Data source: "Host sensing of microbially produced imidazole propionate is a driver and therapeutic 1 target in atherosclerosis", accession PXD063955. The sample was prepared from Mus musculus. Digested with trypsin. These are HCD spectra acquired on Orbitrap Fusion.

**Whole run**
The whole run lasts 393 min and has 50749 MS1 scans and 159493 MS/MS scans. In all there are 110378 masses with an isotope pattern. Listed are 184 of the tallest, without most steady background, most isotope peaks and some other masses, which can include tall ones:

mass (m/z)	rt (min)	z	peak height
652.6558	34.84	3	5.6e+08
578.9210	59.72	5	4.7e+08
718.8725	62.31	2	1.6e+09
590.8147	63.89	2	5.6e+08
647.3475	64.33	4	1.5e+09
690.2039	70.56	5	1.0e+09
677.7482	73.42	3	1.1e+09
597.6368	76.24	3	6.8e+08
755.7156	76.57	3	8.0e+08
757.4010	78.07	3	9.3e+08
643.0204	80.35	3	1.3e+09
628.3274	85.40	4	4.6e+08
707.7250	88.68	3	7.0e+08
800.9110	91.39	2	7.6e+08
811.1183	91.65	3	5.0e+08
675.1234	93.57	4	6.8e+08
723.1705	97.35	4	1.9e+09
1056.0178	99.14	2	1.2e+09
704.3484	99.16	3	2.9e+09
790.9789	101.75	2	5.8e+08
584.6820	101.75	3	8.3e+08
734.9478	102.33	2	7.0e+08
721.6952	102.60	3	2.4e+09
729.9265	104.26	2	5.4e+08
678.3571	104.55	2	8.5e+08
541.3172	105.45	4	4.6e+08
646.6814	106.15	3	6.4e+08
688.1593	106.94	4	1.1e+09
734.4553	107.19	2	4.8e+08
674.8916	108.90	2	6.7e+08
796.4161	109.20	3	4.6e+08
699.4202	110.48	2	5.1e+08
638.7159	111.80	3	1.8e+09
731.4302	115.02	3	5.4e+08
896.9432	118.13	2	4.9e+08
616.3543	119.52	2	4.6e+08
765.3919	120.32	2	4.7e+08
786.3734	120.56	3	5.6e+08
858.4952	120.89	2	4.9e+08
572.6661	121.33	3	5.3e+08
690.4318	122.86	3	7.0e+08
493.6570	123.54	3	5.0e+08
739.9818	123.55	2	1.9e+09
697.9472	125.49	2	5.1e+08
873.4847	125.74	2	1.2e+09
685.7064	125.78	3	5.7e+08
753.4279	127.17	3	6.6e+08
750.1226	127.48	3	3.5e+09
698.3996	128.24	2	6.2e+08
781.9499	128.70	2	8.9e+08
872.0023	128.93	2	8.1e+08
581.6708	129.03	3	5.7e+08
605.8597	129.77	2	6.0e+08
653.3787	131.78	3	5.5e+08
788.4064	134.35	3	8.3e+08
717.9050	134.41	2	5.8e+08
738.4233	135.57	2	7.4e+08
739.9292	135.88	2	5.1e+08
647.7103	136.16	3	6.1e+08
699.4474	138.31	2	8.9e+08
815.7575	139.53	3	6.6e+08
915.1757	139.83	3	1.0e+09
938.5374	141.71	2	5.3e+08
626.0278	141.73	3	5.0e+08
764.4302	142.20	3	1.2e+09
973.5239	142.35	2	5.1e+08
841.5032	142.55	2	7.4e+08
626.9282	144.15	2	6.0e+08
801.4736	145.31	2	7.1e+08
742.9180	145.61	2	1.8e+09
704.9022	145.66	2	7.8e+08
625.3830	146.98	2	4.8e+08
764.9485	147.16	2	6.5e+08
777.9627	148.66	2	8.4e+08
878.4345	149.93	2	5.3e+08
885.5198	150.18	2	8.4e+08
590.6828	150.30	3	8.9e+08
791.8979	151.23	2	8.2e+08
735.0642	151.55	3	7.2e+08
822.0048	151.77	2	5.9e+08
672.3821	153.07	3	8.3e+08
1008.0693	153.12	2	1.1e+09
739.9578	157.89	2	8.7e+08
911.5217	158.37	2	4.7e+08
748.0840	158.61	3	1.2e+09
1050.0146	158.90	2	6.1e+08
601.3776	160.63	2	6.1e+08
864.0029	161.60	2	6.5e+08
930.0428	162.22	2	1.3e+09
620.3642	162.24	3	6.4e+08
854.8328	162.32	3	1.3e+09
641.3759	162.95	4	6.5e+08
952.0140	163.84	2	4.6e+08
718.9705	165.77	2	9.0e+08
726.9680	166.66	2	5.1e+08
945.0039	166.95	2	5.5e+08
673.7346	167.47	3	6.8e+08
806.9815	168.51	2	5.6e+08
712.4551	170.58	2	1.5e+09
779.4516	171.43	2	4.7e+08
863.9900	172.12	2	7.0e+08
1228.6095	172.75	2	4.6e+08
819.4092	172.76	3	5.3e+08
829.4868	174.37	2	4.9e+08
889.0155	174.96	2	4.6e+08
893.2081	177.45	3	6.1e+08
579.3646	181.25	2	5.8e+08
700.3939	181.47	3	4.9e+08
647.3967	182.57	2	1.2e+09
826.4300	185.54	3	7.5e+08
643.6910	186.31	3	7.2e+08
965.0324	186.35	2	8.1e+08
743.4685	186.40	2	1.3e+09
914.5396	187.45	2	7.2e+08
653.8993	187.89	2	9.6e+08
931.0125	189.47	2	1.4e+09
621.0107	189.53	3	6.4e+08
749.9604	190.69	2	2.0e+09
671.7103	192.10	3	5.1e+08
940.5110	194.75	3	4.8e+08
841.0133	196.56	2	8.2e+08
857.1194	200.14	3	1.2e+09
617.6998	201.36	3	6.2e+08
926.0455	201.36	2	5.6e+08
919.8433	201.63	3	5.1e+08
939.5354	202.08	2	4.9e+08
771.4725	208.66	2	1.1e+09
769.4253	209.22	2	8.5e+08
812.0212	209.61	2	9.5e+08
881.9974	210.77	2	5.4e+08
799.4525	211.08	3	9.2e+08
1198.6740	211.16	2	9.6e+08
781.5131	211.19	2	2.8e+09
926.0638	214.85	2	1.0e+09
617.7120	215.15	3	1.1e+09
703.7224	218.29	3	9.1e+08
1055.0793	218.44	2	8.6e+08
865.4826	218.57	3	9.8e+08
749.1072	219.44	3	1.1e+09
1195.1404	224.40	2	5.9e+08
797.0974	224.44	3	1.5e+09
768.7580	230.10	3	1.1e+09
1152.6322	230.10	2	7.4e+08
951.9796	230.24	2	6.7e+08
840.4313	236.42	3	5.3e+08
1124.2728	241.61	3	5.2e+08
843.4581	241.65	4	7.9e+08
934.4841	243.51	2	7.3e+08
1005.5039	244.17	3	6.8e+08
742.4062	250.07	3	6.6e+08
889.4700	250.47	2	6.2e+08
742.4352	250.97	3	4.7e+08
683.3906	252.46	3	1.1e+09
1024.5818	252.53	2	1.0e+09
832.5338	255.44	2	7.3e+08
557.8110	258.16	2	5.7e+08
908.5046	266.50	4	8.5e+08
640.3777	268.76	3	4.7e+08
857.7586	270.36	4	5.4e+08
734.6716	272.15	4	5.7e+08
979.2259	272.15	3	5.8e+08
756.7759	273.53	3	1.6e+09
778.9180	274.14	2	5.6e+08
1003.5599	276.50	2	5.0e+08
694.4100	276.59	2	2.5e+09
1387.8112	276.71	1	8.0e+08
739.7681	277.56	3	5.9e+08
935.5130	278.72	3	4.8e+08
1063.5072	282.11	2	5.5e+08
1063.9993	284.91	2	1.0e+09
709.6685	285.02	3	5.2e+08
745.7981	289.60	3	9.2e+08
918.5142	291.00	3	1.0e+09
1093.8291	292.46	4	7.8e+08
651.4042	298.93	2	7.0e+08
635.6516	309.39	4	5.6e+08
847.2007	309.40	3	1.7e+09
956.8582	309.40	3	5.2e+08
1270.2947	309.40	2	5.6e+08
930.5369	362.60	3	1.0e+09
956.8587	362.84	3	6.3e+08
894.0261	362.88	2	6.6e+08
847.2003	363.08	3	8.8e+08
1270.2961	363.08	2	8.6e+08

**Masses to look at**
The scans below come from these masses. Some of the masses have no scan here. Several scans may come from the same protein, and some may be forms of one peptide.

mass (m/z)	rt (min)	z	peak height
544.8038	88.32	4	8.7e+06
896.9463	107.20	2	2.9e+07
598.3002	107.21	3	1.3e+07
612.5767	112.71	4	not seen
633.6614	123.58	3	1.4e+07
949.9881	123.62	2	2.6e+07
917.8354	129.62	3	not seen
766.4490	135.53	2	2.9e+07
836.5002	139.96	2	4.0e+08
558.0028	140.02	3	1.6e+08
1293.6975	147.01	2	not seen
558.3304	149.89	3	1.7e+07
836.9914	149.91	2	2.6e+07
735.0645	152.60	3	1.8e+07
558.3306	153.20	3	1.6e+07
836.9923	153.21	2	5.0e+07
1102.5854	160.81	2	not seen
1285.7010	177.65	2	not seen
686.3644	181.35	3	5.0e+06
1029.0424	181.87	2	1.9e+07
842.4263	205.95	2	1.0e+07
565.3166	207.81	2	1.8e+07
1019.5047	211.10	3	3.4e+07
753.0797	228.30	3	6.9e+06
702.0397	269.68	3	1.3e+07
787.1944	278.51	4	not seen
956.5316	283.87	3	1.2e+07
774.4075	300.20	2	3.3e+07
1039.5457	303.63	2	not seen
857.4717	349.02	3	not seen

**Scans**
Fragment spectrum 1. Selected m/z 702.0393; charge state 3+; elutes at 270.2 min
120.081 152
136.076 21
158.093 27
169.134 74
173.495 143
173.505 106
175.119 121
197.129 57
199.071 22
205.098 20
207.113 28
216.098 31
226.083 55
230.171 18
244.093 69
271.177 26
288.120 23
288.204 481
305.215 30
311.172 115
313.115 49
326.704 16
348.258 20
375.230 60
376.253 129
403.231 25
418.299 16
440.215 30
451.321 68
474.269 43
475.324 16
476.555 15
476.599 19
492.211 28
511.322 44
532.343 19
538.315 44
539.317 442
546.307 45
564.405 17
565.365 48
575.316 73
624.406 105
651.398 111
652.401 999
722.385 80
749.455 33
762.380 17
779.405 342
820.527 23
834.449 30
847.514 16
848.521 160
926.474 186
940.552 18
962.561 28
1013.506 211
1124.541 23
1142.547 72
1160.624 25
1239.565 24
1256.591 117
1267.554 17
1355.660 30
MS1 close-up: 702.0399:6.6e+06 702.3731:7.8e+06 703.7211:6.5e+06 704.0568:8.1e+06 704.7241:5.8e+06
Best candidate: (+304.21)-AYLPVNESFGFTADLR (prob. 99%)
Source protein: Elongation factor 2 (Eef2, P58252)
Peaks accounted for: 175.119 is y1; 288.204 is y2; 403.231 is y3; 474.269 is y4; 575.316 is y5; 722.385 is y6; 779.405 is y7; 926.474 is y8; 1013.506 is y9; 1142.547 is y10; 1256.591 is y11; 1355.660 is y12; 376.253 is b1; 539.317 is b2; 652.401 is b3; 749.455 is b4; 848.521 is b5; 962.561 is b6; 158.093 is y1-NH3; 271.177 is y2-NH3; 762.380 is y7-NH3; 1124.541 is y10-H2O; 1239.565 is y11-NH3; 1160.624 is b8-H2O; 348.258 is a1; 511.322 is a2; 624.406 is a3; 820.527 is a5; 169.134 is int. PV-CO; 197.129 is int. PV; 205.098 is int. FG; 216.098 is int. NE-CO; 226.083 is int. NE-H2O; 244.093 is int. NE; 288.120 is int. TAD; 311.172 is int. PVN; 440.215 is int. PVNE; 120.081 is immonium F; 136.076 is immonium Y; 305.215 is tag ion

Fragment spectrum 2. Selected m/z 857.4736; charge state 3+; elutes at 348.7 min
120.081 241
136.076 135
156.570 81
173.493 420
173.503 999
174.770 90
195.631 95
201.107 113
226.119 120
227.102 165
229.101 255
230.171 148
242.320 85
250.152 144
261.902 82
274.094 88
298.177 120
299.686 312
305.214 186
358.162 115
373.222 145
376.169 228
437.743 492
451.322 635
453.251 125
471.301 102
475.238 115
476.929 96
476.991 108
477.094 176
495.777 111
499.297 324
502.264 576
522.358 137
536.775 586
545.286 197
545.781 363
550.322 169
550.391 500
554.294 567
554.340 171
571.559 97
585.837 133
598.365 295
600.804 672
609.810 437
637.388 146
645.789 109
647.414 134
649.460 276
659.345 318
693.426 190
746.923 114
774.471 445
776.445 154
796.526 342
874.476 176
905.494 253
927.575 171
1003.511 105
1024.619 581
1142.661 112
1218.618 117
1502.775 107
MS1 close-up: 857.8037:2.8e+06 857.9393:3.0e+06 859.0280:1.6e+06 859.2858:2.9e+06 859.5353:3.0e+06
Best candidate: (+304.21)-GHVFEESQVAGTPMFVVK(+304.21) (prob. 99%)
Source protein: Elongation factor 2 (Eef2, P58252)
Peaks accounted for: 451.322 is y1; 550.391 is y2; 649.460 is y3; 796.526 is y4; 927.575 is y5; 1024.619 is y6; 499.297 is b2; 250.152 is b2++; 598.365 is b3; 299.686 is b3++; 373.222 is b4++; 874.476 is b5; 437.743 is b5++; 502.264 is b6++; 545.781 is b7++; 1218.618 is b8; 609.810 is b8++; 659.345 is b9++; 536.775 is b7-H2O++; 600.804 is b8-H2O++; 471.301 is a2; 201.107 is int. PM-CO; 229.101 is int. PM; 376.169 is int. PMF; 475.238 is int. PMFV; 120.081 is immonium F; 305.214 is tag ion

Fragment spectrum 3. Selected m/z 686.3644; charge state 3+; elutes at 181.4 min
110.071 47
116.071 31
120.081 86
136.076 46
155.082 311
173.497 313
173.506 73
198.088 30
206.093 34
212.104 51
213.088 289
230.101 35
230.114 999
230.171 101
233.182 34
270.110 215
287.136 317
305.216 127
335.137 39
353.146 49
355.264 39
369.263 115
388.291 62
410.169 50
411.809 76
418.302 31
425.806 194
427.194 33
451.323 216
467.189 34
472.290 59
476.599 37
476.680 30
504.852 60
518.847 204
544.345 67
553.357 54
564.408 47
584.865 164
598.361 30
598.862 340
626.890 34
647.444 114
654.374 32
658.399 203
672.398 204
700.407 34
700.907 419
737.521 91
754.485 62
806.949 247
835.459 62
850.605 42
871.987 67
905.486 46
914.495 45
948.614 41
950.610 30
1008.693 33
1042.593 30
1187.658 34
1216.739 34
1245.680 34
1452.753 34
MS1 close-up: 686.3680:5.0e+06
Best candidate: (+304.21)-K(+304.21)IWC(+57.02)FGPDGTGPN (prob. 99%)
Source protein: Elongation factor 2 (Eef2, P58252)
Peaks accounted for: 230.114 is y2; 287.136 is y3; 737.521 is b1; 369.263 is b1++; 850.605 is b2; 425.806 is b2++; 518.847 is b3++; 598.862 is b4++; 672.398 is b5++; 700.907 is b6++; 806.949 is b8++; 835.459 is b9++; 914.495 is b11++; 212.104 is y2-H2O; 213.088 is y2-NH3; 270.110 is y3-NH3; 427.194 is y5-H2O; 905.486 is b11-H2O++; 1008.693 is a3; 155.082 is int. GP; 120.081 is immonium F; 305.216 is tag ion

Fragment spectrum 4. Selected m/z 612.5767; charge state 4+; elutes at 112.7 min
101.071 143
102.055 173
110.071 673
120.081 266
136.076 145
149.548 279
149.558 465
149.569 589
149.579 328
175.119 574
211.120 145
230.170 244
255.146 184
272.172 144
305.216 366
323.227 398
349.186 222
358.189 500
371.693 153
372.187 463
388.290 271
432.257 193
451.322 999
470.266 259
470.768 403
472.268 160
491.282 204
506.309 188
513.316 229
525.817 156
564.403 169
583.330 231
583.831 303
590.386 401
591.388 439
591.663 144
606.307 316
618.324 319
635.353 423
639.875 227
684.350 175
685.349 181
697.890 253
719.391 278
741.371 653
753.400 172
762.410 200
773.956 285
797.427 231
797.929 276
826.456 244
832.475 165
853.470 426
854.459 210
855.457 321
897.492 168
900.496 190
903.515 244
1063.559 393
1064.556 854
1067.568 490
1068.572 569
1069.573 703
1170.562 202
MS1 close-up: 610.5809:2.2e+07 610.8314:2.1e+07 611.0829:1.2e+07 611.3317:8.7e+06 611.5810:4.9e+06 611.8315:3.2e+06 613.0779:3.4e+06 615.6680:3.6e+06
Best candidate: ARPFPDGLAEDIDK(+304.21)GEVSAR (prob. 99%)
Source protein: Elongation factor 2 (Eef2, P58252)
Peaks accounted for: 175.119 is y1; 432.257 is y4; 618.324 is y6; 525.817 is y7++; 583.330 is y8++; 639.875 is y9++; 797.427 is y12++; 472.268 is b4; 684.350 is b6; 741.371 is b7; 854.459 is b8; 753.400 is y11-NH3++; 211.120 is b2-NH3; 826.456 is a8; 102.055 is immonium E; 120.081 is immonium F; 305.216 is tag ion; 583.831 is y8++ M+1; 797.929 is y12++ M+1

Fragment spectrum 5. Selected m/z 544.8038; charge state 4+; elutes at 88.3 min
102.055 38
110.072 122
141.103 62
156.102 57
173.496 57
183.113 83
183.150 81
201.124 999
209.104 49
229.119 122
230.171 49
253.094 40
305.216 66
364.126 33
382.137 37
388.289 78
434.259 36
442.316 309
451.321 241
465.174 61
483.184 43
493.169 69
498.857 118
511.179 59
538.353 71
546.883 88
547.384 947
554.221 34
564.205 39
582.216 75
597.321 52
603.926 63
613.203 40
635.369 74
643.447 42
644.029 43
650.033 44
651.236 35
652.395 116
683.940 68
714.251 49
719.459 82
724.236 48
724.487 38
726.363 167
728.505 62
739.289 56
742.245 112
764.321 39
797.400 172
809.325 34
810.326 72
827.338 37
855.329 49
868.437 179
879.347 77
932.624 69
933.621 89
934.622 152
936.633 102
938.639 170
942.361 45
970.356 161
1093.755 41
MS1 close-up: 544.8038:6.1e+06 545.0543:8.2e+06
Best candidate: DLEEDHAC(+57.02)IPIK(+304.21)K(+304.21) (prob. 99%)
Source protein: Elongation factor 2 (Eef2, P58252)
Peaks accounted for: 451.321 is y1; 442.316 is y2++; 498.857 is y3++; 1093.755 is y4; 547.384 is y4++; 603.926 is y5++; 683.940 is y6++; 719.459 is y7++; 650.033 is y11+++; 229.119 is b2; 739.289 is b6; 810.326 is b7; 970.356 is b8; 201.124 is a2; 942.361 is a8; 209.104 is int. HA; 253.094 is int. DH; 364.126 is int. EDH-H2O; 382.137 is int. EDH; 511.179 is int. EEDH; 643.447 is int. PIK(+304.21); 102.055 is immonium E; 110.072 is immonium H; 305.216 is tag ion

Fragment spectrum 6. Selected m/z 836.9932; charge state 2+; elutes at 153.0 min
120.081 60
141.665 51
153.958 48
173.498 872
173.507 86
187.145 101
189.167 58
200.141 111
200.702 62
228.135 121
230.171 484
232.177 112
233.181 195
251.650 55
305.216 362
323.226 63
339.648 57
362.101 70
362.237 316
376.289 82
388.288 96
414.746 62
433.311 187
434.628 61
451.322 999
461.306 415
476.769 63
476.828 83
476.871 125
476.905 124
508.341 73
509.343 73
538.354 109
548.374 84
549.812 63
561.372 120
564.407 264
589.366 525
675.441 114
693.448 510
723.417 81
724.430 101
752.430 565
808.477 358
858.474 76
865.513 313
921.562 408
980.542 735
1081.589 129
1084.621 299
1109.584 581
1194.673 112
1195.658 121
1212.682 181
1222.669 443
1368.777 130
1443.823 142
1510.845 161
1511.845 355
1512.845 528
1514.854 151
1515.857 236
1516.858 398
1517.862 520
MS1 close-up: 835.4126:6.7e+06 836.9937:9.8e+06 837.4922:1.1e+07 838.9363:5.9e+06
Best candidate: (+304.21)-GVQYLN(+0.98)EIK(+304.21) (prob. 99%)
Source protein: Elongation factor 2 (Eef2, P58252)
Peaks accounted for: 451.322 is y1; 564.407 is y2; 693.448 is y3; 808.477 is y4; 921.562 is y5; 1084.621 is y6; 1212.682 is y7; 362.237 is b1; 461.306 is b2; 589.366 is b3; 752.430 is b4; 865.513 is b5; 980.542 is b6; 1109.584 is b7; 1222.669 is b8; 675.441 is y3-H2O; 1194.673 is y7-H2O; 1195.658 is y7-NH3; 433.311 is a2; 561.372 is a3; 724.430 is a4; 1081.589 is a7; 200.141 is int. VQ-CO; 228.135 is int. VQ; 305.216 is tag ion

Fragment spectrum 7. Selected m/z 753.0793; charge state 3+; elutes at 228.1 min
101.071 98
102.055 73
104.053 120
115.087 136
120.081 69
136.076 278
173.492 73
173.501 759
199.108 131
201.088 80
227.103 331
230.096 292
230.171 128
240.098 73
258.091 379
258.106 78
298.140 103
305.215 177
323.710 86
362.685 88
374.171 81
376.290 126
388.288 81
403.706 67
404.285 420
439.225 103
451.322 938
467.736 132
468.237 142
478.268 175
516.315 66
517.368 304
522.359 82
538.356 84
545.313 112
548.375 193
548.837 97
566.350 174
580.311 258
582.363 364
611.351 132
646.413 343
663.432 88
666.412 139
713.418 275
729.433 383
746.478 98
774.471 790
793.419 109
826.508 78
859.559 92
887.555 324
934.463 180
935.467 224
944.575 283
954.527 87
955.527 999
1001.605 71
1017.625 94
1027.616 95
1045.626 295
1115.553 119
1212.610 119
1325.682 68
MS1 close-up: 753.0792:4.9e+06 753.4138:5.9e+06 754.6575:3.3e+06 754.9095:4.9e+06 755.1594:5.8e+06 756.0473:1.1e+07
Best candidate: (+304.21)-VIEQLGTPC(+57.02)PEFMK(+304.21) (prob. 99%)
Source protein: Mitogen-activated protein kinase 8 (Mapk8, Q91Y86) (or a close relative)
Peaks accounted for: 451.322 is y1; 582.363 is y2; 729.433 is y3; 955.527 is y5; 478.268 is y5++; 1115.553 is y6; 1212.610 is y7; 404.285 is b1; 517.368 is b2; 646.413 is b3; 774.471 is b4; 887.555 is b5; 944.575 is b6; 1045.626 is b7; 1027.616 is b7-H2O; 376.290 is a1; 746.478 is a4; 859.559 is a5; 1017.625 is a7; 199.108 is int. TP; 227.103 is int. PE; 230.096 is int. PC(+57.02)-CO; 258.091 is int. PC(+57.02); 374.171 is int. PEF; 101.071 is immonium Q; 102.055 is immonium E; 104.053 is immonium M; 120.081 is immonium F; 305.215 is tag ion
Another precursor seems to contribute: (+304.21)-M(+15.99)GAPEAGMAEYLFDK(+304.21) [z=3] - 566.350 is y2; 580.311 is b3; 713.418 is y3; 826.508 is y4; 934.463 is b7

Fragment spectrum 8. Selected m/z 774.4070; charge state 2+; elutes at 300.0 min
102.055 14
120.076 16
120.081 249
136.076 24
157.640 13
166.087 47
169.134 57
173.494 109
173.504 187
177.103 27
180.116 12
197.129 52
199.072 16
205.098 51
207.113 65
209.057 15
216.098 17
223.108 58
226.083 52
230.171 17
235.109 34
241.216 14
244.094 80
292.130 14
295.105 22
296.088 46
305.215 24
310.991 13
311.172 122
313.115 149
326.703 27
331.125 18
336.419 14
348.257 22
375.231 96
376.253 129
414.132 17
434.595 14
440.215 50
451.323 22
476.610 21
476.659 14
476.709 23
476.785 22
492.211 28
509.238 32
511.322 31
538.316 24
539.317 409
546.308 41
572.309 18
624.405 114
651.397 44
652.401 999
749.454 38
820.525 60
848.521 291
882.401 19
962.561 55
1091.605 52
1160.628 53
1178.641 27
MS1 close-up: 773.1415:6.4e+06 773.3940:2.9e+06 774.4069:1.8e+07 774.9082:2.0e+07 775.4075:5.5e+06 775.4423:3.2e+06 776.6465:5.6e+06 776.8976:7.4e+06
Against scan 1, the neutral mass is about 556.30 Da lighter. Recurring here: scan 1's b1, b2, b3, b4, b5 and b6. Shifted by that mass: scan 1's y6 to 166.087 (y1 here), y7 to 223.108 (y2 here).
Best candidate: (+304.21)-AYLPVNESFGF (prob. 99%)
Source protein: Elongation factor 2 (Eef2, P58252)
Peaks accounted for: 166.087 is y1; 223.108 is y2; 376.253 is b1; 539.317 is b2; 652.401 is b3; 749.454 is b4; 848.521 is b5; 962.561 is b6; 1091.605 is b7; 1178.641 is b8; 205.098 is y2-H2O; 1160.628 is b8-H2O; 348.257 is a1; 511.322 is a2; 624.405 is a3; 820.525 is a5; 169.134 is int. PV-CO; 197.129 is int. PV; 207.113 is int. SF-CO; 216.098 is int. NE-CO; 226.083 is int. NE-H2O; 235.109 is int. SF; 244.094 is int. NE; 292.130 is int. SFG; 311.172 is int. PVN; 313.115 is int. NES-H2O; 331.125 is int. NES; 440.215 is int. PVNE; 102.055 is immonium E; 120.081 is immonium F; 136.076 is immonium Y; 305.215 is tag ion

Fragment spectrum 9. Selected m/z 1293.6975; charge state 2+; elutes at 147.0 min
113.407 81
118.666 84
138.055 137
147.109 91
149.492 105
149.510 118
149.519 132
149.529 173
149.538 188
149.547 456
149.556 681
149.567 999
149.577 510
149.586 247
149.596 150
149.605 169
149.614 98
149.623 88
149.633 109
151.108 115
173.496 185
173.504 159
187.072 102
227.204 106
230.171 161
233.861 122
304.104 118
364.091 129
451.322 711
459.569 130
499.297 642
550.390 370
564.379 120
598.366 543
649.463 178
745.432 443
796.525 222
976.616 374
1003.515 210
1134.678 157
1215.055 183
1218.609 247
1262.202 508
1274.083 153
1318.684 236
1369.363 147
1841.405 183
Compared with scan 2, this peptide measures about 15.98 Da heavier. Recurring here: scan 2's b2, b3, b8, y1, y2, y3 and y4.
Best candidate: (+304.21)-GHVFEESQVAGTPM(+15.99)FVVK(+304.21) (prob. 99%)
Source protein: Elongation factor 2 (Eef2, P58252)
Peaks accounted for: 451.322 is y1; 550.390 is y2; 649.463 is y3; 796.525 is y4; 499.297 is b2; 598.366 is b3; 745.432 is b4; 1003.515 is b6; 1218.609 is b8; 976.616 is y6-CH4SO

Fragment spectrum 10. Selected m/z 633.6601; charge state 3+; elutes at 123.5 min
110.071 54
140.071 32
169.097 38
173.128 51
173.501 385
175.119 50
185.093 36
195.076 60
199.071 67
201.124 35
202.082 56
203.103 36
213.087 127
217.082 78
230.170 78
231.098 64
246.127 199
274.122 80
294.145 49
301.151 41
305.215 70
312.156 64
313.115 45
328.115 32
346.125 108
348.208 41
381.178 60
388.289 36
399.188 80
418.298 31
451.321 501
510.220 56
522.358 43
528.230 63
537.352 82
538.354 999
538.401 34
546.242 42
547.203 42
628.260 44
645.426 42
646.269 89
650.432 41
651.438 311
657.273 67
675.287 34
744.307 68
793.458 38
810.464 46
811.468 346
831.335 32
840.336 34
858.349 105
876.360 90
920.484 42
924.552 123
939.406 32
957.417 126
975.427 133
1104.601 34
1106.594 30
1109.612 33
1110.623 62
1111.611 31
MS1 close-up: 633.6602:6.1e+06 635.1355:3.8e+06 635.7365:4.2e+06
Best candidate: ETVSEESNVLC(+57.02)LSK(+304.21) (prob. 99%)
Source protein: Elongation factor 2 (Eef2, P58252)
Peaks accounted for: 451.321 is y1; 538.354 is y2; 651.438 is y3; 811.468 is y4; 924.552 is y5; 231.098 is b2; 546.242 is b5; 675.287 is b6; 876.360 is b8; 975.427 is b9; 793.458 is y4-H2O; 213.087 is b2-H2O; 312.156 is b3-H2O; 399.188 is b4-H2O; 528.230 is b5-H2O; 657.273 is b6-H2O; 744.307 is b7-H2O; 858.349 is b8-H2O; 957.417 is b9-H2O; 203.103 is a2; 173.128 is int. TV-CO; 199.071 is int. SE-H2O; 201.124 is int. TV; 202.082 is int. SN; 217.082 is int. SE; 246.127 is int. LC(+57.02)-CO; 274.122 is int. LC(+57.02); 301.151 is int. SNV; 328.115 is int. SEE-H2O; 346.125 is int. SEE; 305.215 is tag ion

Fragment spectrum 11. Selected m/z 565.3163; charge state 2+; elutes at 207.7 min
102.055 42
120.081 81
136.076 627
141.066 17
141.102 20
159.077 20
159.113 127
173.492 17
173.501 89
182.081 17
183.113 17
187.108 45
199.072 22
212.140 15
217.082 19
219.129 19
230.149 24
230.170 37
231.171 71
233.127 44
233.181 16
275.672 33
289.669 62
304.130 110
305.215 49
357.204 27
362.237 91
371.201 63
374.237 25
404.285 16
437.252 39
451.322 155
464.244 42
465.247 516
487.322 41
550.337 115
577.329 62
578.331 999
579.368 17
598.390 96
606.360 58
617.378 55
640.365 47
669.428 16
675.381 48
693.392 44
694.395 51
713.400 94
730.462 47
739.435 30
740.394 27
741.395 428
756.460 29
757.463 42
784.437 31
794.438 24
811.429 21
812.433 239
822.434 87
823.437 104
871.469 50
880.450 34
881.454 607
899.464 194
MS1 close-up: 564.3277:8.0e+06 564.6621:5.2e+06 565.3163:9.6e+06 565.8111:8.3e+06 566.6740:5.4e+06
Best candidate: (+304.21)-C(+57.02)LYASVL (prob. 90%)
Source protein: Elongation factor 2 (Eef2, P58252)
Peaks accounted for: 231.171 is y2; 465.247 is b1; 578.331 is b2; 741.395 is b3; 812.433 is b4; 899.464 is b5; 881.454 is b5-H2O; 437.252 is a1; 550.337 is a2; 713.400 is a3; 784.437 is a4; 871.469 is a5; 141.066 is int. AS-H2O; 159.077 is int. AS; 159.113 is int. SV-CO; 187.108 is int. SV; 136.076 is immonium Y; 305.215 is tag ion

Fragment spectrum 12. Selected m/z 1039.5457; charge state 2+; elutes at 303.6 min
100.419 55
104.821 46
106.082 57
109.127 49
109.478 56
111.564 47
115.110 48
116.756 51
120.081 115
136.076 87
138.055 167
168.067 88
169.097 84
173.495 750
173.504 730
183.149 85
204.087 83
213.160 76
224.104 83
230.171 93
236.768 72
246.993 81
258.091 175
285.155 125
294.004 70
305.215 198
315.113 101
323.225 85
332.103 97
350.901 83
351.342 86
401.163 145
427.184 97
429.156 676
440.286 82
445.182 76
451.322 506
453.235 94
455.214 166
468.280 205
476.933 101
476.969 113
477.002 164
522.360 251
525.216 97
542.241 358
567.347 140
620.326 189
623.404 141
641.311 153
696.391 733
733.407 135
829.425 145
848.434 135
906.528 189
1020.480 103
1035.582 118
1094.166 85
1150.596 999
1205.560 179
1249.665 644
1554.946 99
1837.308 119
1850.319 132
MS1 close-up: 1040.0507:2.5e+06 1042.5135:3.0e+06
Best candidate: (+304.21)-YVEPIEDVPC(+57.02)GNIVGL (prob. 85%)
Source protein: Elongation factor 2 (Eef2, P58252)
Peaks accounted for: 829.425 is y8; 468.280 is b1; 567.347 is b2; 696.391 is b3; 906.528 is b5; 1150.596 is b7; 1249.665 is b8; 440.286 is a1; 285.155 is int. GNI; 315.113 is int. PC(+57.02)G; 332.103 is int. C(+57.02)GN; 429.156 is int. PC(+57.02)GN; 455.214 is int. PIED; 542.241 is int. PC(+57.02)GNI; 641.311 is int. PC(+57.02)GNIV; 136.076 is immonium Y; 305.215 is tag ion

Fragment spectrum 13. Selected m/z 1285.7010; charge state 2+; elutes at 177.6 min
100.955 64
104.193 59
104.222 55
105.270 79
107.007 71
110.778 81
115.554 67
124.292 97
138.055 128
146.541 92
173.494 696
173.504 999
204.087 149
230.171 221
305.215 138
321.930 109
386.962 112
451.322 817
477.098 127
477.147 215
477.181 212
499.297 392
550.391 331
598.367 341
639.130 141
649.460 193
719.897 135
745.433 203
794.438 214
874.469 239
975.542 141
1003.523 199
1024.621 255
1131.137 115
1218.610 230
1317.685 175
The same neutral mass as scan 2, in a different charge state, but 171 min earlier. The peaks in common include scan 2's b2, b3, b5, b8, y1, y2, y3 and y6.
Best candidate: (+304.21)-GHVFEESQVAGTPMFVVK(+304.21) (prob. 99%)
Source protein: Elongation factor 2 (Eef2, P58252)
Peaks accounted for: 451.322 is y1; 550.391 is y2; 649.460 is y3; 1024.621 is y6; 499.297 is b2; 598.367 is b3; 745.433 is b4; 874.469 is b5; 1003.523 is b6; 1218.610 is b8; 1317.685 is b9; 305.215 is tag ion

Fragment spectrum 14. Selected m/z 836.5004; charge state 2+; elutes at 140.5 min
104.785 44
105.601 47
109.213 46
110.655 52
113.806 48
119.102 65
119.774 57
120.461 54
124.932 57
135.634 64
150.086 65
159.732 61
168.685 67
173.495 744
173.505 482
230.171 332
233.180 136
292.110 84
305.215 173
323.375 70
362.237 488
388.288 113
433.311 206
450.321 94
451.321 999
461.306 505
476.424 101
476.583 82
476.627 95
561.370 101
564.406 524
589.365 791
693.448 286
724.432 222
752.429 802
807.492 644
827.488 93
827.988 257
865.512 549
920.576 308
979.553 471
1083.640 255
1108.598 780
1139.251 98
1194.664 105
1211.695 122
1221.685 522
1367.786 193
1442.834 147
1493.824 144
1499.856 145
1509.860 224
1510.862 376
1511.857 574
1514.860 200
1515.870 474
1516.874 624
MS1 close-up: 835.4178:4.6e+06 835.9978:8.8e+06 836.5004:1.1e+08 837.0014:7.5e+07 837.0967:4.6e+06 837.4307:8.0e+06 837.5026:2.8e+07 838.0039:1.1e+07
Relative to scan 6, this peptide measures about 0.99 Da lighter. Recurring here: scan 6's b1, b2, b3, b4, b5, y1, y2 and y3. Moved by the same mass: that scan's b6 to 979.553, b7 to 1108.598, b8 to 1221.685, y4 to 807.492, y5 to 920.576.
Best candidate: (+304.21)-GVQYLNEIK(+304.21) (prob. 99%)
Source protein: Elongation factor 2 (Eef2, P58252)
Peaks accounted for: 451.321 is y1; 564.406 is y2; 693.448 is y3; 807.492 is y4; 920.576 is y5; 1083.640 is y6; 1211.695 is y7; 362.237 is b1; 461.306 is b2; 589.365 is b3; 752.429 is b4; 865.512 is b5; 979.553 is b6; 1108.598 is b7; 1221.685 is b8; 1194.664 is y7-NH3; 433.311 is a2; 561.370 is a3; 724.432 is a4; 827.988 is precursor-NH3++; 305.215 is tag ion

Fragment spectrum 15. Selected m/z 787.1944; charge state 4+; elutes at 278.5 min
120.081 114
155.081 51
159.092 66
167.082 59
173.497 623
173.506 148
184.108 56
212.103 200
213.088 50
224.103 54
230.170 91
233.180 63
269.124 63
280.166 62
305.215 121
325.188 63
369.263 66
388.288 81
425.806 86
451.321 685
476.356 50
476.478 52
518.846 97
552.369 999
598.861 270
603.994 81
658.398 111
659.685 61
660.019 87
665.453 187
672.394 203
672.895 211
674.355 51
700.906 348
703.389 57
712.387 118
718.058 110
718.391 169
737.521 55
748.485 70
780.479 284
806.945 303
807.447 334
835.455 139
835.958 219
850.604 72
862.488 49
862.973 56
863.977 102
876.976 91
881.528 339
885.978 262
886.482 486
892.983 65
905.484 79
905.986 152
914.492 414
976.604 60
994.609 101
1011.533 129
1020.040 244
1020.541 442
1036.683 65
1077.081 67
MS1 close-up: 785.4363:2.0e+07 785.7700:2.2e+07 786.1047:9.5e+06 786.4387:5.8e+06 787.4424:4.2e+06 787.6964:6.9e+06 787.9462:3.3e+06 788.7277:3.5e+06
Against scan 3, this peptide measures about 1088.68 Da heavier. Shared peaks include scan 3's b2++, b3++, b4++, b5++, b6++, b8++, b9++ and b11++.
Best candidate: (+304.21)-K(+304.21)IWC(+57.02)FGPDGTGPNILTDITK(+304.21) (prob. 99%)
Source protein: Elongation factor 2 (Eef2, P58252)
Peaks accounted for: 451.321 is y1; 552.369 is y2; 665.453 is y3; 780.479 is y4; 881.528 is y5; 994.609 is y6; 737.521 is b1; 369.263 is b1++; 850.604 is b2; 425.806 is b2++; 1036.683 is b3; 518.846 is b3++; 598.861 is b4++; 672.394 is b5++; 700.906 is b6++; 806.945 is b8++; 835.455 is b9++; 885.978 is b10++; 914.492 is b11++; 1020.040 is b13++; 976.604 is y6-H2O; 876.976 is b10-H2O++; 905.484 is b11-H2O++; 905.986 is b11-NH3++; 1011.533 is b13-NH3++; 155.081 is int. GP; 184.108 is int. PN-CO; 212.103 is int. PN; 213.088 is int. PD; 269.124 is int. GPN; 325.188 is int. PNI; 120.081 is immonium F; 159.092 is immonium W; 305.215 is tag ion; 672.895 is b5++ M+1; 807.447 is b8++ M+1; 835.958 is b9++ M+1; 886.482 is b10++ M+1; 1020.541 is b13++ M+1

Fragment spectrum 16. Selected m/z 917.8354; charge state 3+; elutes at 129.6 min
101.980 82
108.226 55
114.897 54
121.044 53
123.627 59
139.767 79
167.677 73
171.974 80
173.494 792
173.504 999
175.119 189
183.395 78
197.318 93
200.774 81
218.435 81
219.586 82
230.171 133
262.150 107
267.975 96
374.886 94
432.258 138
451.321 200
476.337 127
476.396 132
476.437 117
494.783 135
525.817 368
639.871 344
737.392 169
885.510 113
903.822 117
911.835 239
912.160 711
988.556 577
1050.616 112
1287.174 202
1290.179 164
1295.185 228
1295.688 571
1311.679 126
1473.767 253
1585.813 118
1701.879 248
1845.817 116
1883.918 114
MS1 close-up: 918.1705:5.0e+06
Compared with scan 4, this peptide measures about 304.21 Da heavier. Shared peaks include scan 4's y1, y4, y7++ and y9++. Moved by the same mass: scan 4's b6 to 988.556.
Best candidate: (+304.21)-ARPFPDGLAEDIDK(+304.21)GEVSAR (prob. 90%)
Source protein: Elongation factor 2 (Eef2, P58252)
Peaks accounted for: 175.119 is y1; 432.258 is y4; 1050.616 is y7; 525.817 is y7++; 639.871 is y9++; 988.556 is b6; 494.783 is b6++; 1473.767 is b11; 737.392 is b11++; 1701.879 is b13; 911.835 is precursor-H2O+++; 912.160 is precursor-NH3+++

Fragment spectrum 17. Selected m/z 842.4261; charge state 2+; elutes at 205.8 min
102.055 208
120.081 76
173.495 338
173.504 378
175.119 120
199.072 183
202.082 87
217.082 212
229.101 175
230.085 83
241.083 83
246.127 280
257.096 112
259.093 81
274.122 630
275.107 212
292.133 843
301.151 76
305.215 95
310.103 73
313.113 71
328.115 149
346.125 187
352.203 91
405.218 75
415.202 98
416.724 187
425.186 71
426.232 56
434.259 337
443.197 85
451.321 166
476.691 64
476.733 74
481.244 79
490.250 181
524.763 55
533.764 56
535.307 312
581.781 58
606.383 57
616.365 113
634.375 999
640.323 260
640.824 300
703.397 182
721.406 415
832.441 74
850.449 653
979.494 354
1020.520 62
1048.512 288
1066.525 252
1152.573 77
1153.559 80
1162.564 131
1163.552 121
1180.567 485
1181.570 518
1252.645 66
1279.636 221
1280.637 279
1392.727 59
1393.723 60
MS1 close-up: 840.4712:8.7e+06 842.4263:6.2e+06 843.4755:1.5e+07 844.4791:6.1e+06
Best candidate: (+304.21)-ETVSEESNVLC(+57.02)L (prob. 99%)
Source protein: Elongation factor 2 (Eef2, P58252)
Peaks accounted for: 292.133 is y2; 405.218 is y3; 434.259 is b1; 535.307 is b2; 634.375 is b3; 721.406 is b4; 850.449 is b5; 979.494 is b6; 1066.525 is b7; 1180.567 is b8; 1279.636 is b9; 1392.727 is b10; 274.122 is y2-H2O; 616.365 is b3-H2O; 703.397 is b4-H2O; 832.441 is b5-H2O; 1048.512 is b7-H2O; 1162.564 is b8-H2O; 1163.552 is b8-NH3; 606.383 is a3; 1152.573 is a8; 199.072 is int. SE-H2O; 202.082 is int. SN; 217.082 is int. SE; 241.083 is int. EE-H2O; 259.093 is int. EE; 301.151 is int. SNV; 328.115 is int. SEE-H2O; 346.125 is int. SEE; 102.055 is immonium E; 305.215 is tag ion; 1181.570 is b8 M+1; 1280.637 is b9 M+1; 1393.723 is b10 M+1

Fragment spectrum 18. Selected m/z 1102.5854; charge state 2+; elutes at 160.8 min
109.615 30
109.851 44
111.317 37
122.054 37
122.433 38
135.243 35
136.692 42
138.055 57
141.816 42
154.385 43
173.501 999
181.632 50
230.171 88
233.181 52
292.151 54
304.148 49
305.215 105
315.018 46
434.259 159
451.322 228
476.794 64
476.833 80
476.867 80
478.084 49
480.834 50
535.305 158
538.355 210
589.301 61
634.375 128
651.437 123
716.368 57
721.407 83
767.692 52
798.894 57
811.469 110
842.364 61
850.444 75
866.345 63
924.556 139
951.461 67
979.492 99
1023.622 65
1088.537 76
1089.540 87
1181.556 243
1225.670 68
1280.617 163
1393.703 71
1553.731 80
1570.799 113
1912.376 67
Against scan 10, this peptide measures about 305.20 Da heavier. Recurring here: that scan's y1, y2, y3, y4 and y5. Shifted by that mass: that scan's b8 to 1181.556, b9 to 1280.617.
Best candidate: (+304.21)-ETVSEESN(+0.98)VLC(+57.02)LSK(+304.21) (prob. 98%)
Source protein: Elongation factor 2 (Eef2, P58252)
Peaks accounted for: 451.322 is y1; 538.355 is y2; 651.437 is y3; 811.469 is y4; 924.556 is y5; 1023.622 is y6; 1225.670 is y8; 1570.799 is y11; 434.259 is b1; 535.305 is b2; 634.375 is b3; 721.407 is b4; 850.444 is b5; 979.492 is b6; 1181.556 is b8; 1280.617 is b9; 1393.703 is b10; 1553.731 is b11; 305.215 is tag ion

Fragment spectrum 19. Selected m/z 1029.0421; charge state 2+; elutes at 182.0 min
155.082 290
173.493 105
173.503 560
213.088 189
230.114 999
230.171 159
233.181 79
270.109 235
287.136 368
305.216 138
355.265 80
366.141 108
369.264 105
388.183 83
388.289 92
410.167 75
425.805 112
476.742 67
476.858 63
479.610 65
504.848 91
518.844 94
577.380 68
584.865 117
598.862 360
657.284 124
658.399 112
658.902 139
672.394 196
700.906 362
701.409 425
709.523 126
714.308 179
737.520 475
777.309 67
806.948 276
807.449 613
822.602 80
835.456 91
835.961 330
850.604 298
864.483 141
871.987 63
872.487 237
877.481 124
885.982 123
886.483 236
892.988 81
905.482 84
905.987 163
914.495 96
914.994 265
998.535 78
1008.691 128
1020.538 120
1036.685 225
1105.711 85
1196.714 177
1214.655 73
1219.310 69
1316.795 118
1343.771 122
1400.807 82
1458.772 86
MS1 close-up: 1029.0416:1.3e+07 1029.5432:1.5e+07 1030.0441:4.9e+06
Same neutral mass as scan 3, at another charge. Shared peaks include that scan's b1, b2, b6++, b8++, b9++, b11++, y2 and y3.
Best candidate: (+304.21)-K(+304.21)IWC(+57.02)FGPDGTGPN (prob. 99%)
Source protein: Elongation factor 2 (Eef2, P58252)
Peaks accounted for: 230.114 is y2; 287.136 is y3; 388.183 is y4; 657.284 is y7; 714.308 is y8; 737.520 is b1; 850.604 is b2; 1036.685 is b3; 1196.714 is b4; 1400.807 is b6; 700.906 is b6++; 806.948 is b8++; 835.456 is b9++; 885.982 is b10++; 914.495 is b11++; 213.088 is y2-NH3; 270.109 is y3-NH3; 905.482 is b11-H2O++; 905.987 is b11-NH3++; 709.523 is a1; 822.602 is a2; 1008.691 is a3; 1020.538 is precursor-NH3++; 155.082 is int. GP; 305.216 is tag ion; 701.409 is b6++ M+1; 886.483 is b10++ M+1

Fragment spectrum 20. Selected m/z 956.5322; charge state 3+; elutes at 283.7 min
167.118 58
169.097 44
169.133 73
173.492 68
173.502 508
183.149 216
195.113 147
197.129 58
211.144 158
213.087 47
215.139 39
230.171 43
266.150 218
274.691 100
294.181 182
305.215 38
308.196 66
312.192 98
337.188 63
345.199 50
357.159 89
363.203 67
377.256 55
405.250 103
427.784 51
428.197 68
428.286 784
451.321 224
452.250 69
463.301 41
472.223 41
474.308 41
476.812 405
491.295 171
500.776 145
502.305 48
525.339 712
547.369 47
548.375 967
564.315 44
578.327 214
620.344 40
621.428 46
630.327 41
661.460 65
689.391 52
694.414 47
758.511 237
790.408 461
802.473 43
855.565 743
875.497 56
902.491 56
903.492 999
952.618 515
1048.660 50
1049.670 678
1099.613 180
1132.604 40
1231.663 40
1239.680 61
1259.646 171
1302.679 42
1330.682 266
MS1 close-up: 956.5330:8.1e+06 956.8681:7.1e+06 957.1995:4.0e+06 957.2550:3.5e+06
Best candidate: (+304.21)-WSPDIPAC(+57.02)ARITC(+57.02)PPPPVPK(+304.21) (prob. 55%)
Source protein: Beta-2-glycoprotein 1 (Apoh, Q01339), if the peptide is right
Peaks accounted for: 451.321 is y1; 548.375 is y2; 274.691 is y2++; 491.295 is b1; 578.327 is b2; 790.408 is b4; 903.492 is b5; 463.301 is a1; 875.497 is a5; 294.181 is int. PPV; 472.223 is int. ITC(+57.02)P; 305.215 is tag ion

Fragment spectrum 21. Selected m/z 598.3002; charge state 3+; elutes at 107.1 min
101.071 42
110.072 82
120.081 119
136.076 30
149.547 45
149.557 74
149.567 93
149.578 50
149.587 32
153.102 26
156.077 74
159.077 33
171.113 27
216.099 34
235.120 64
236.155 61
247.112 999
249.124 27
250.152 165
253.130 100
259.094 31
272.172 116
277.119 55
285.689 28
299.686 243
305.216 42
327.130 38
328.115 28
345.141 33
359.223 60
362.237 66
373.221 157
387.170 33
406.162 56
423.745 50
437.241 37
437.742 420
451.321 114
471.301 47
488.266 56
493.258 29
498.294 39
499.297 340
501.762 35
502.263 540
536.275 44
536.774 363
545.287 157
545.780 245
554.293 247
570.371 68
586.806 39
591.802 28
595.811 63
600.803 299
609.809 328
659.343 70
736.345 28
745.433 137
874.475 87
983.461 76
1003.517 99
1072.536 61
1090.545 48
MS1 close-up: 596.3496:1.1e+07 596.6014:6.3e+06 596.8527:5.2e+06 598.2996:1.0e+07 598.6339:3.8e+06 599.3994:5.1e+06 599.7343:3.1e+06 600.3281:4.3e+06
Compared with scan 13, this peptide measures about 777.51 Da lighter. Recurring here: scan 13's b2, b4, b5 and b6. Moved by the same mass: scan 13's y6 to 247.112 (y2 here).
Best candidate: (+304.21)-GHVFEESQVAGTPM (prob. 99%)
Source protein: Elongation factor 2 (Eef2, P58252)
Peaks accounted for: 247.112 is y2; 362.237 is b1; 499.297 is b2; 250.152 is b2++; 299.686 is b3++; 745.433 is b4; 373.221 is b4++; 874.475 is b5; 437.742 is b5++; 1003.517 is b6; 502.263 is b6++; 1090.545 is b7; 545.780 is b7++; 609.809 is b8++; 659.343 is b9++; 387.170 is y4-H2O; 493.258 is b6-H2O++; 1072.536 is b7-H2O; 536.774 is b7-H2O++; 600.803 is b8-H2O++; 471.301 is a2; 570.371 is a3; 159.077 is int. GT; 171.113 is int. VA; 216.099 is int. SQ; 249.124 is int. FE-CO; 259.094 is int. EE; 277.119 is int. FE; 327.130 is int. ESQ-H2O; 345.141 is int. ESQ; 406.162 is int. FEE; 101.071 is immonium Q; 110.072 is immonium H; 120.081 is immonium F; 305.216 is tag ion

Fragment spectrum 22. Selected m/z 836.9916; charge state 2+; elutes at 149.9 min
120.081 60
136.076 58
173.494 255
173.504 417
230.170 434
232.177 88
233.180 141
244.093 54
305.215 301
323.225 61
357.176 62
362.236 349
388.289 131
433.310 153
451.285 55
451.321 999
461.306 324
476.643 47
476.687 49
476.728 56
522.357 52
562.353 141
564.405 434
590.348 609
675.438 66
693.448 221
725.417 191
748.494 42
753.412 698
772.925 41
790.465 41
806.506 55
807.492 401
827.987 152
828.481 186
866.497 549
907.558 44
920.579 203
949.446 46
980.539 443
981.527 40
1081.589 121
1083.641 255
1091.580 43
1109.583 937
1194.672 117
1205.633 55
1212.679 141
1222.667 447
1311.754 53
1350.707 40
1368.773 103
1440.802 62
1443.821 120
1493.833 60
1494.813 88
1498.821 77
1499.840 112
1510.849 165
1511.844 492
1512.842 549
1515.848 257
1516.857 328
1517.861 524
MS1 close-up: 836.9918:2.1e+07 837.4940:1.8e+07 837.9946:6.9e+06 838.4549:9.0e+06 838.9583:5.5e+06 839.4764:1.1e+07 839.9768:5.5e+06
The same precursor as scan 6, but 3 min earlier. A modification may sit on another residue here, which would move the fragments between the two sites. The peaks in common include scan 6's b2, b6, b7, b8, y1, y2, y3 and y7.
Best candidate: (+304.21)-GVQ(+0.98)YLNEIK(+304.21) (prob. 99%)
Source protein: Elongation factor 2 (Eef2, P58252)
Peaks accounted for: 451.321 is y1; 564.405 is y2; 693.448 is y3; 807.492 is y4; 920.579 is y5; 1083.641 is y6; 1212.679 is y7; 1311.754 is y8; 362.236 is b1; 461.306 is b2; 590.348 is b3; 753.412 is b4; 866.497 is b5; 980.539 is b6; 1109.583 is b7; 1222.667 is b8; 675.438 is y3-H2O; 790.465 is y4-NH3; 1194.672 is y7-H2O; 1091.580 is b7-H2O; 1205.633 is b8-NH3; 433.310 is a2; 562.353 is a3; 725.417 is a4; 1081.589 is a7; 827.987 is precursor-H2O++; 828.481 is precursor-NH3++; 244.093 is int. NE; 357.176 is int. LNE; 136.076 is immonium Y; 305.215 is tag ion

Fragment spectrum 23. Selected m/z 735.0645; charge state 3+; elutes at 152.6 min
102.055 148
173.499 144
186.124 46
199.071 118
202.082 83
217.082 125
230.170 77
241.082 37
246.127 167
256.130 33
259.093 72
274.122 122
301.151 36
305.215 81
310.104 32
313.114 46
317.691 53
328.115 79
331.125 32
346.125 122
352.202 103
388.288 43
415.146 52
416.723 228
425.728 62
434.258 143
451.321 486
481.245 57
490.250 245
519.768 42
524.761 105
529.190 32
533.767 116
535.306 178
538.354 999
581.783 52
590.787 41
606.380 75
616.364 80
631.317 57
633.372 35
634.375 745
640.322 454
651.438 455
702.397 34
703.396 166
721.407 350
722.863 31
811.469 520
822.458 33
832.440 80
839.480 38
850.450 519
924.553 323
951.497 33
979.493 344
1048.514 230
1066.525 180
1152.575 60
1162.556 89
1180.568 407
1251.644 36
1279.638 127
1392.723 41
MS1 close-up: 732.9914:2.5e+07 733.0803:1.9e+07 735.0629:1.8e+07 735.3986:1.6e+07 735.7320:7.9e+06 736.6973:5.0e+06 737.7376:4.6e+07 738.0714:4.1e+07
Relative to scan 10, this peptide measures about 304.21 Da heavier. Shared peaks include that scan's y1, y2, y3, y4 and y5. Shifted by that mass: scan 10's b2 to 535.306, b5 to 850.450, b6 to 979.493, b8 to 1180.568, b9 to 1279.638.
Best candidate: (+304.21)-ETVSEESNVLC(+57.02)LSK(+304.21) (prob. 99%)
Source protein: Elongation factor 2 (Eef2, P58252)
Peaks accounted for: 451.321 is y1; 538.354 is y2; 651.438 is y3; 811.469 is y4; 924.553 is y5; 434.258 is b1; 535.306 is b2; 634.375 is b3; 721.407 is b4; 850.450 is b5; 979.493 is b6; 1066.525 is b7; 1180.568 is b8; 1279.638 is b9; 1392.723 is b10; 616.364 is b3-H2O; 703.396 is b4-H2O; 832.440 is b5-H2O; 1048.514 is b7-H2O; 1162.556 is b8-H2O; 606.380 is a3; 822.458 is a5; 951.497 is a6; 1152.575 is a8; 1251.644 is a9; 199.071 is int. SE-H2O; 202.082 is int. SN; 217.082 is int. SE; 241.082 is int. EE-H2O; 246.127 is int. LC(+57.02)-CO; 259.093 is int. EE; 274.122 is int. LC(+57.02); 301.151 is int. SNV; 313.114 is int. ESN-H2O; 328.115 is int. SEE-H2O; 331.125 is int. ESN; 346.125 is int. SEE; 102.055 is immonium E; 305.215 is tag ion

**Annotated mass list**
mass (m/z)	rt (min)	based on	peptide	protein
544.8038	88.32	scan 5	DLEEDHAC(+57.02)IPIK(+304.21)K(+304.21)	Eef2
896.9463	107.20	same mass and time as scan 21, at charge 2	(+304.21)-GHVFEESQVAGTPM	Eef2
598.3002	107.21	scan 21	(+304.21)-GHVFEESQVAGTPM	Eef2
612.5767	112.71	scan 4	ARPFPDGLAEDIDK(+304.21)GEVSAR	Eef2
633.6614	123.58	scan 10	ETVSEESNVLC(+57.02)LSK(+304.21)	Eef2
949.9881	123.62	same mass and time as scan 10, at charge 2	ETVSEESNVLC(+57.02)LSK(+304.21)	Eef2
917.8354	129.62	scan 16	(+304.21)-ARPFPDGLAEDIDK(+304.21)GEVSAR	Eef2
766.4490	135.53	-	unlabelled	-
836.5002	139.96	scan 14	(+304.21)-GVQYLNEIK(+304.21)	Eef2
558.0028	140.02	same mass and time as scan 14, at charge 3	(+304.21)-GVQYLNEIK(+304.21)	Eef2
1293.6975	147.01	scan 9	(+304.21)-GHVFEESQVAGTPM(+15.99)FVVK(+304.21)	Eef2
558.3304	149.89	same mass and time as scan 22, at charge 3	(+304.21)-GVQ(+0.98)YLNEIK(+304.21)	Eef2
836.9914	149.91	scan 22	(+304.21)-GVQ(+0.98)YLNEIK(+304.21)	Eef2
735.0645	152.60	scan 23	(+304.21)-ETVSEESNVLC(+57.02)LSK(+304.21)	Eef2
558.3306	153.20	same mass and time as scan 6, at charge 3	(+304.21)-GVQYLN(+0.98)EIK(+304.21)	Eef2
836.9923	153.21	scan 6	(+304.21)-GVQYLN(+0.98)EIK(+304.21)	Eef2
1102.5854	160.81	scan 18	(+304.21)-ETVSEESN(+0.98)VLC(+57.02)LSK(+304.21)	Eef2
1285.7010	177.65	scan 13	(+304.21)-GHVFEESQVAGTPMFVVK(+304.21)	Eef2
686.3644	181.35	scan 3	(+304.21)-K(+304.21)IWC(+57.02)FGPDGTGPN	Eef2
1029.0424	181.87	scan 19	(+304.21)-K(+304.21)IWC(+57.02)FGPDGTGPN	Eef2
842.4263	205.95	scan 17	(+304.21)-ETVSEESNVLC(+57.02)L	Eef2
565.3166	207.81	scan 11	(+304.21)-C(+57.02)LYASVL	Eef2
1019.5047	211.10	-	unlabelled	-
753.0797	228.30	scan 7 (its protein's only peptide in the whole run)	(+304.21)-VIEQLGTPC(+57.02)PEFMK(+304.21)	Mapk8 (or a close relative) (rests on one peptide)
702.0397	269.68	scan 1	(+304.21)-AYLPVNESFGFTADLR	Eef2
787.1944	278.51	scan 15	(+304.21)-K(+304.21)IWC(+57.02)FGPDGTGPNILTDITK(+304.21)	Eef2
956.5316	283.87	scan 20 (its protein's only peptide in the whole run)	(+304.21)-WSPDIPAC(+57.02)ARITC(+57.02)PPPPVPK(+304.21) (uncertain)	Apoh, if the peptide is right (rests on one peptide)
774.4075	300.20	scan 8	(+304.21)-AYLPVNESFGF	Eef2
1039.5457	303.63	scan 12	(+304.21)-YVEPIEDVPC(+57.02)GNIVGL	Eef2
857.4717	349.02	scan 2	(+304.21)-GHVFEESQVAGTPMFVVK(+304.21)	Eef2

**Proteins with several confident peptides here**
- Scans 1, 2, 3, 4, 5, 6, 8, 9, 10, 11, 12, 13, 14, 15, 16, 17, 18, 19, 21, 22 and 23: 13 peptides of Elongation factor 2 (Eef2, P58252). These scans cover residues 457-472, 560-572, 581-594, 606-625, 648-676, 728-734 and 768-801 of its 858 residues.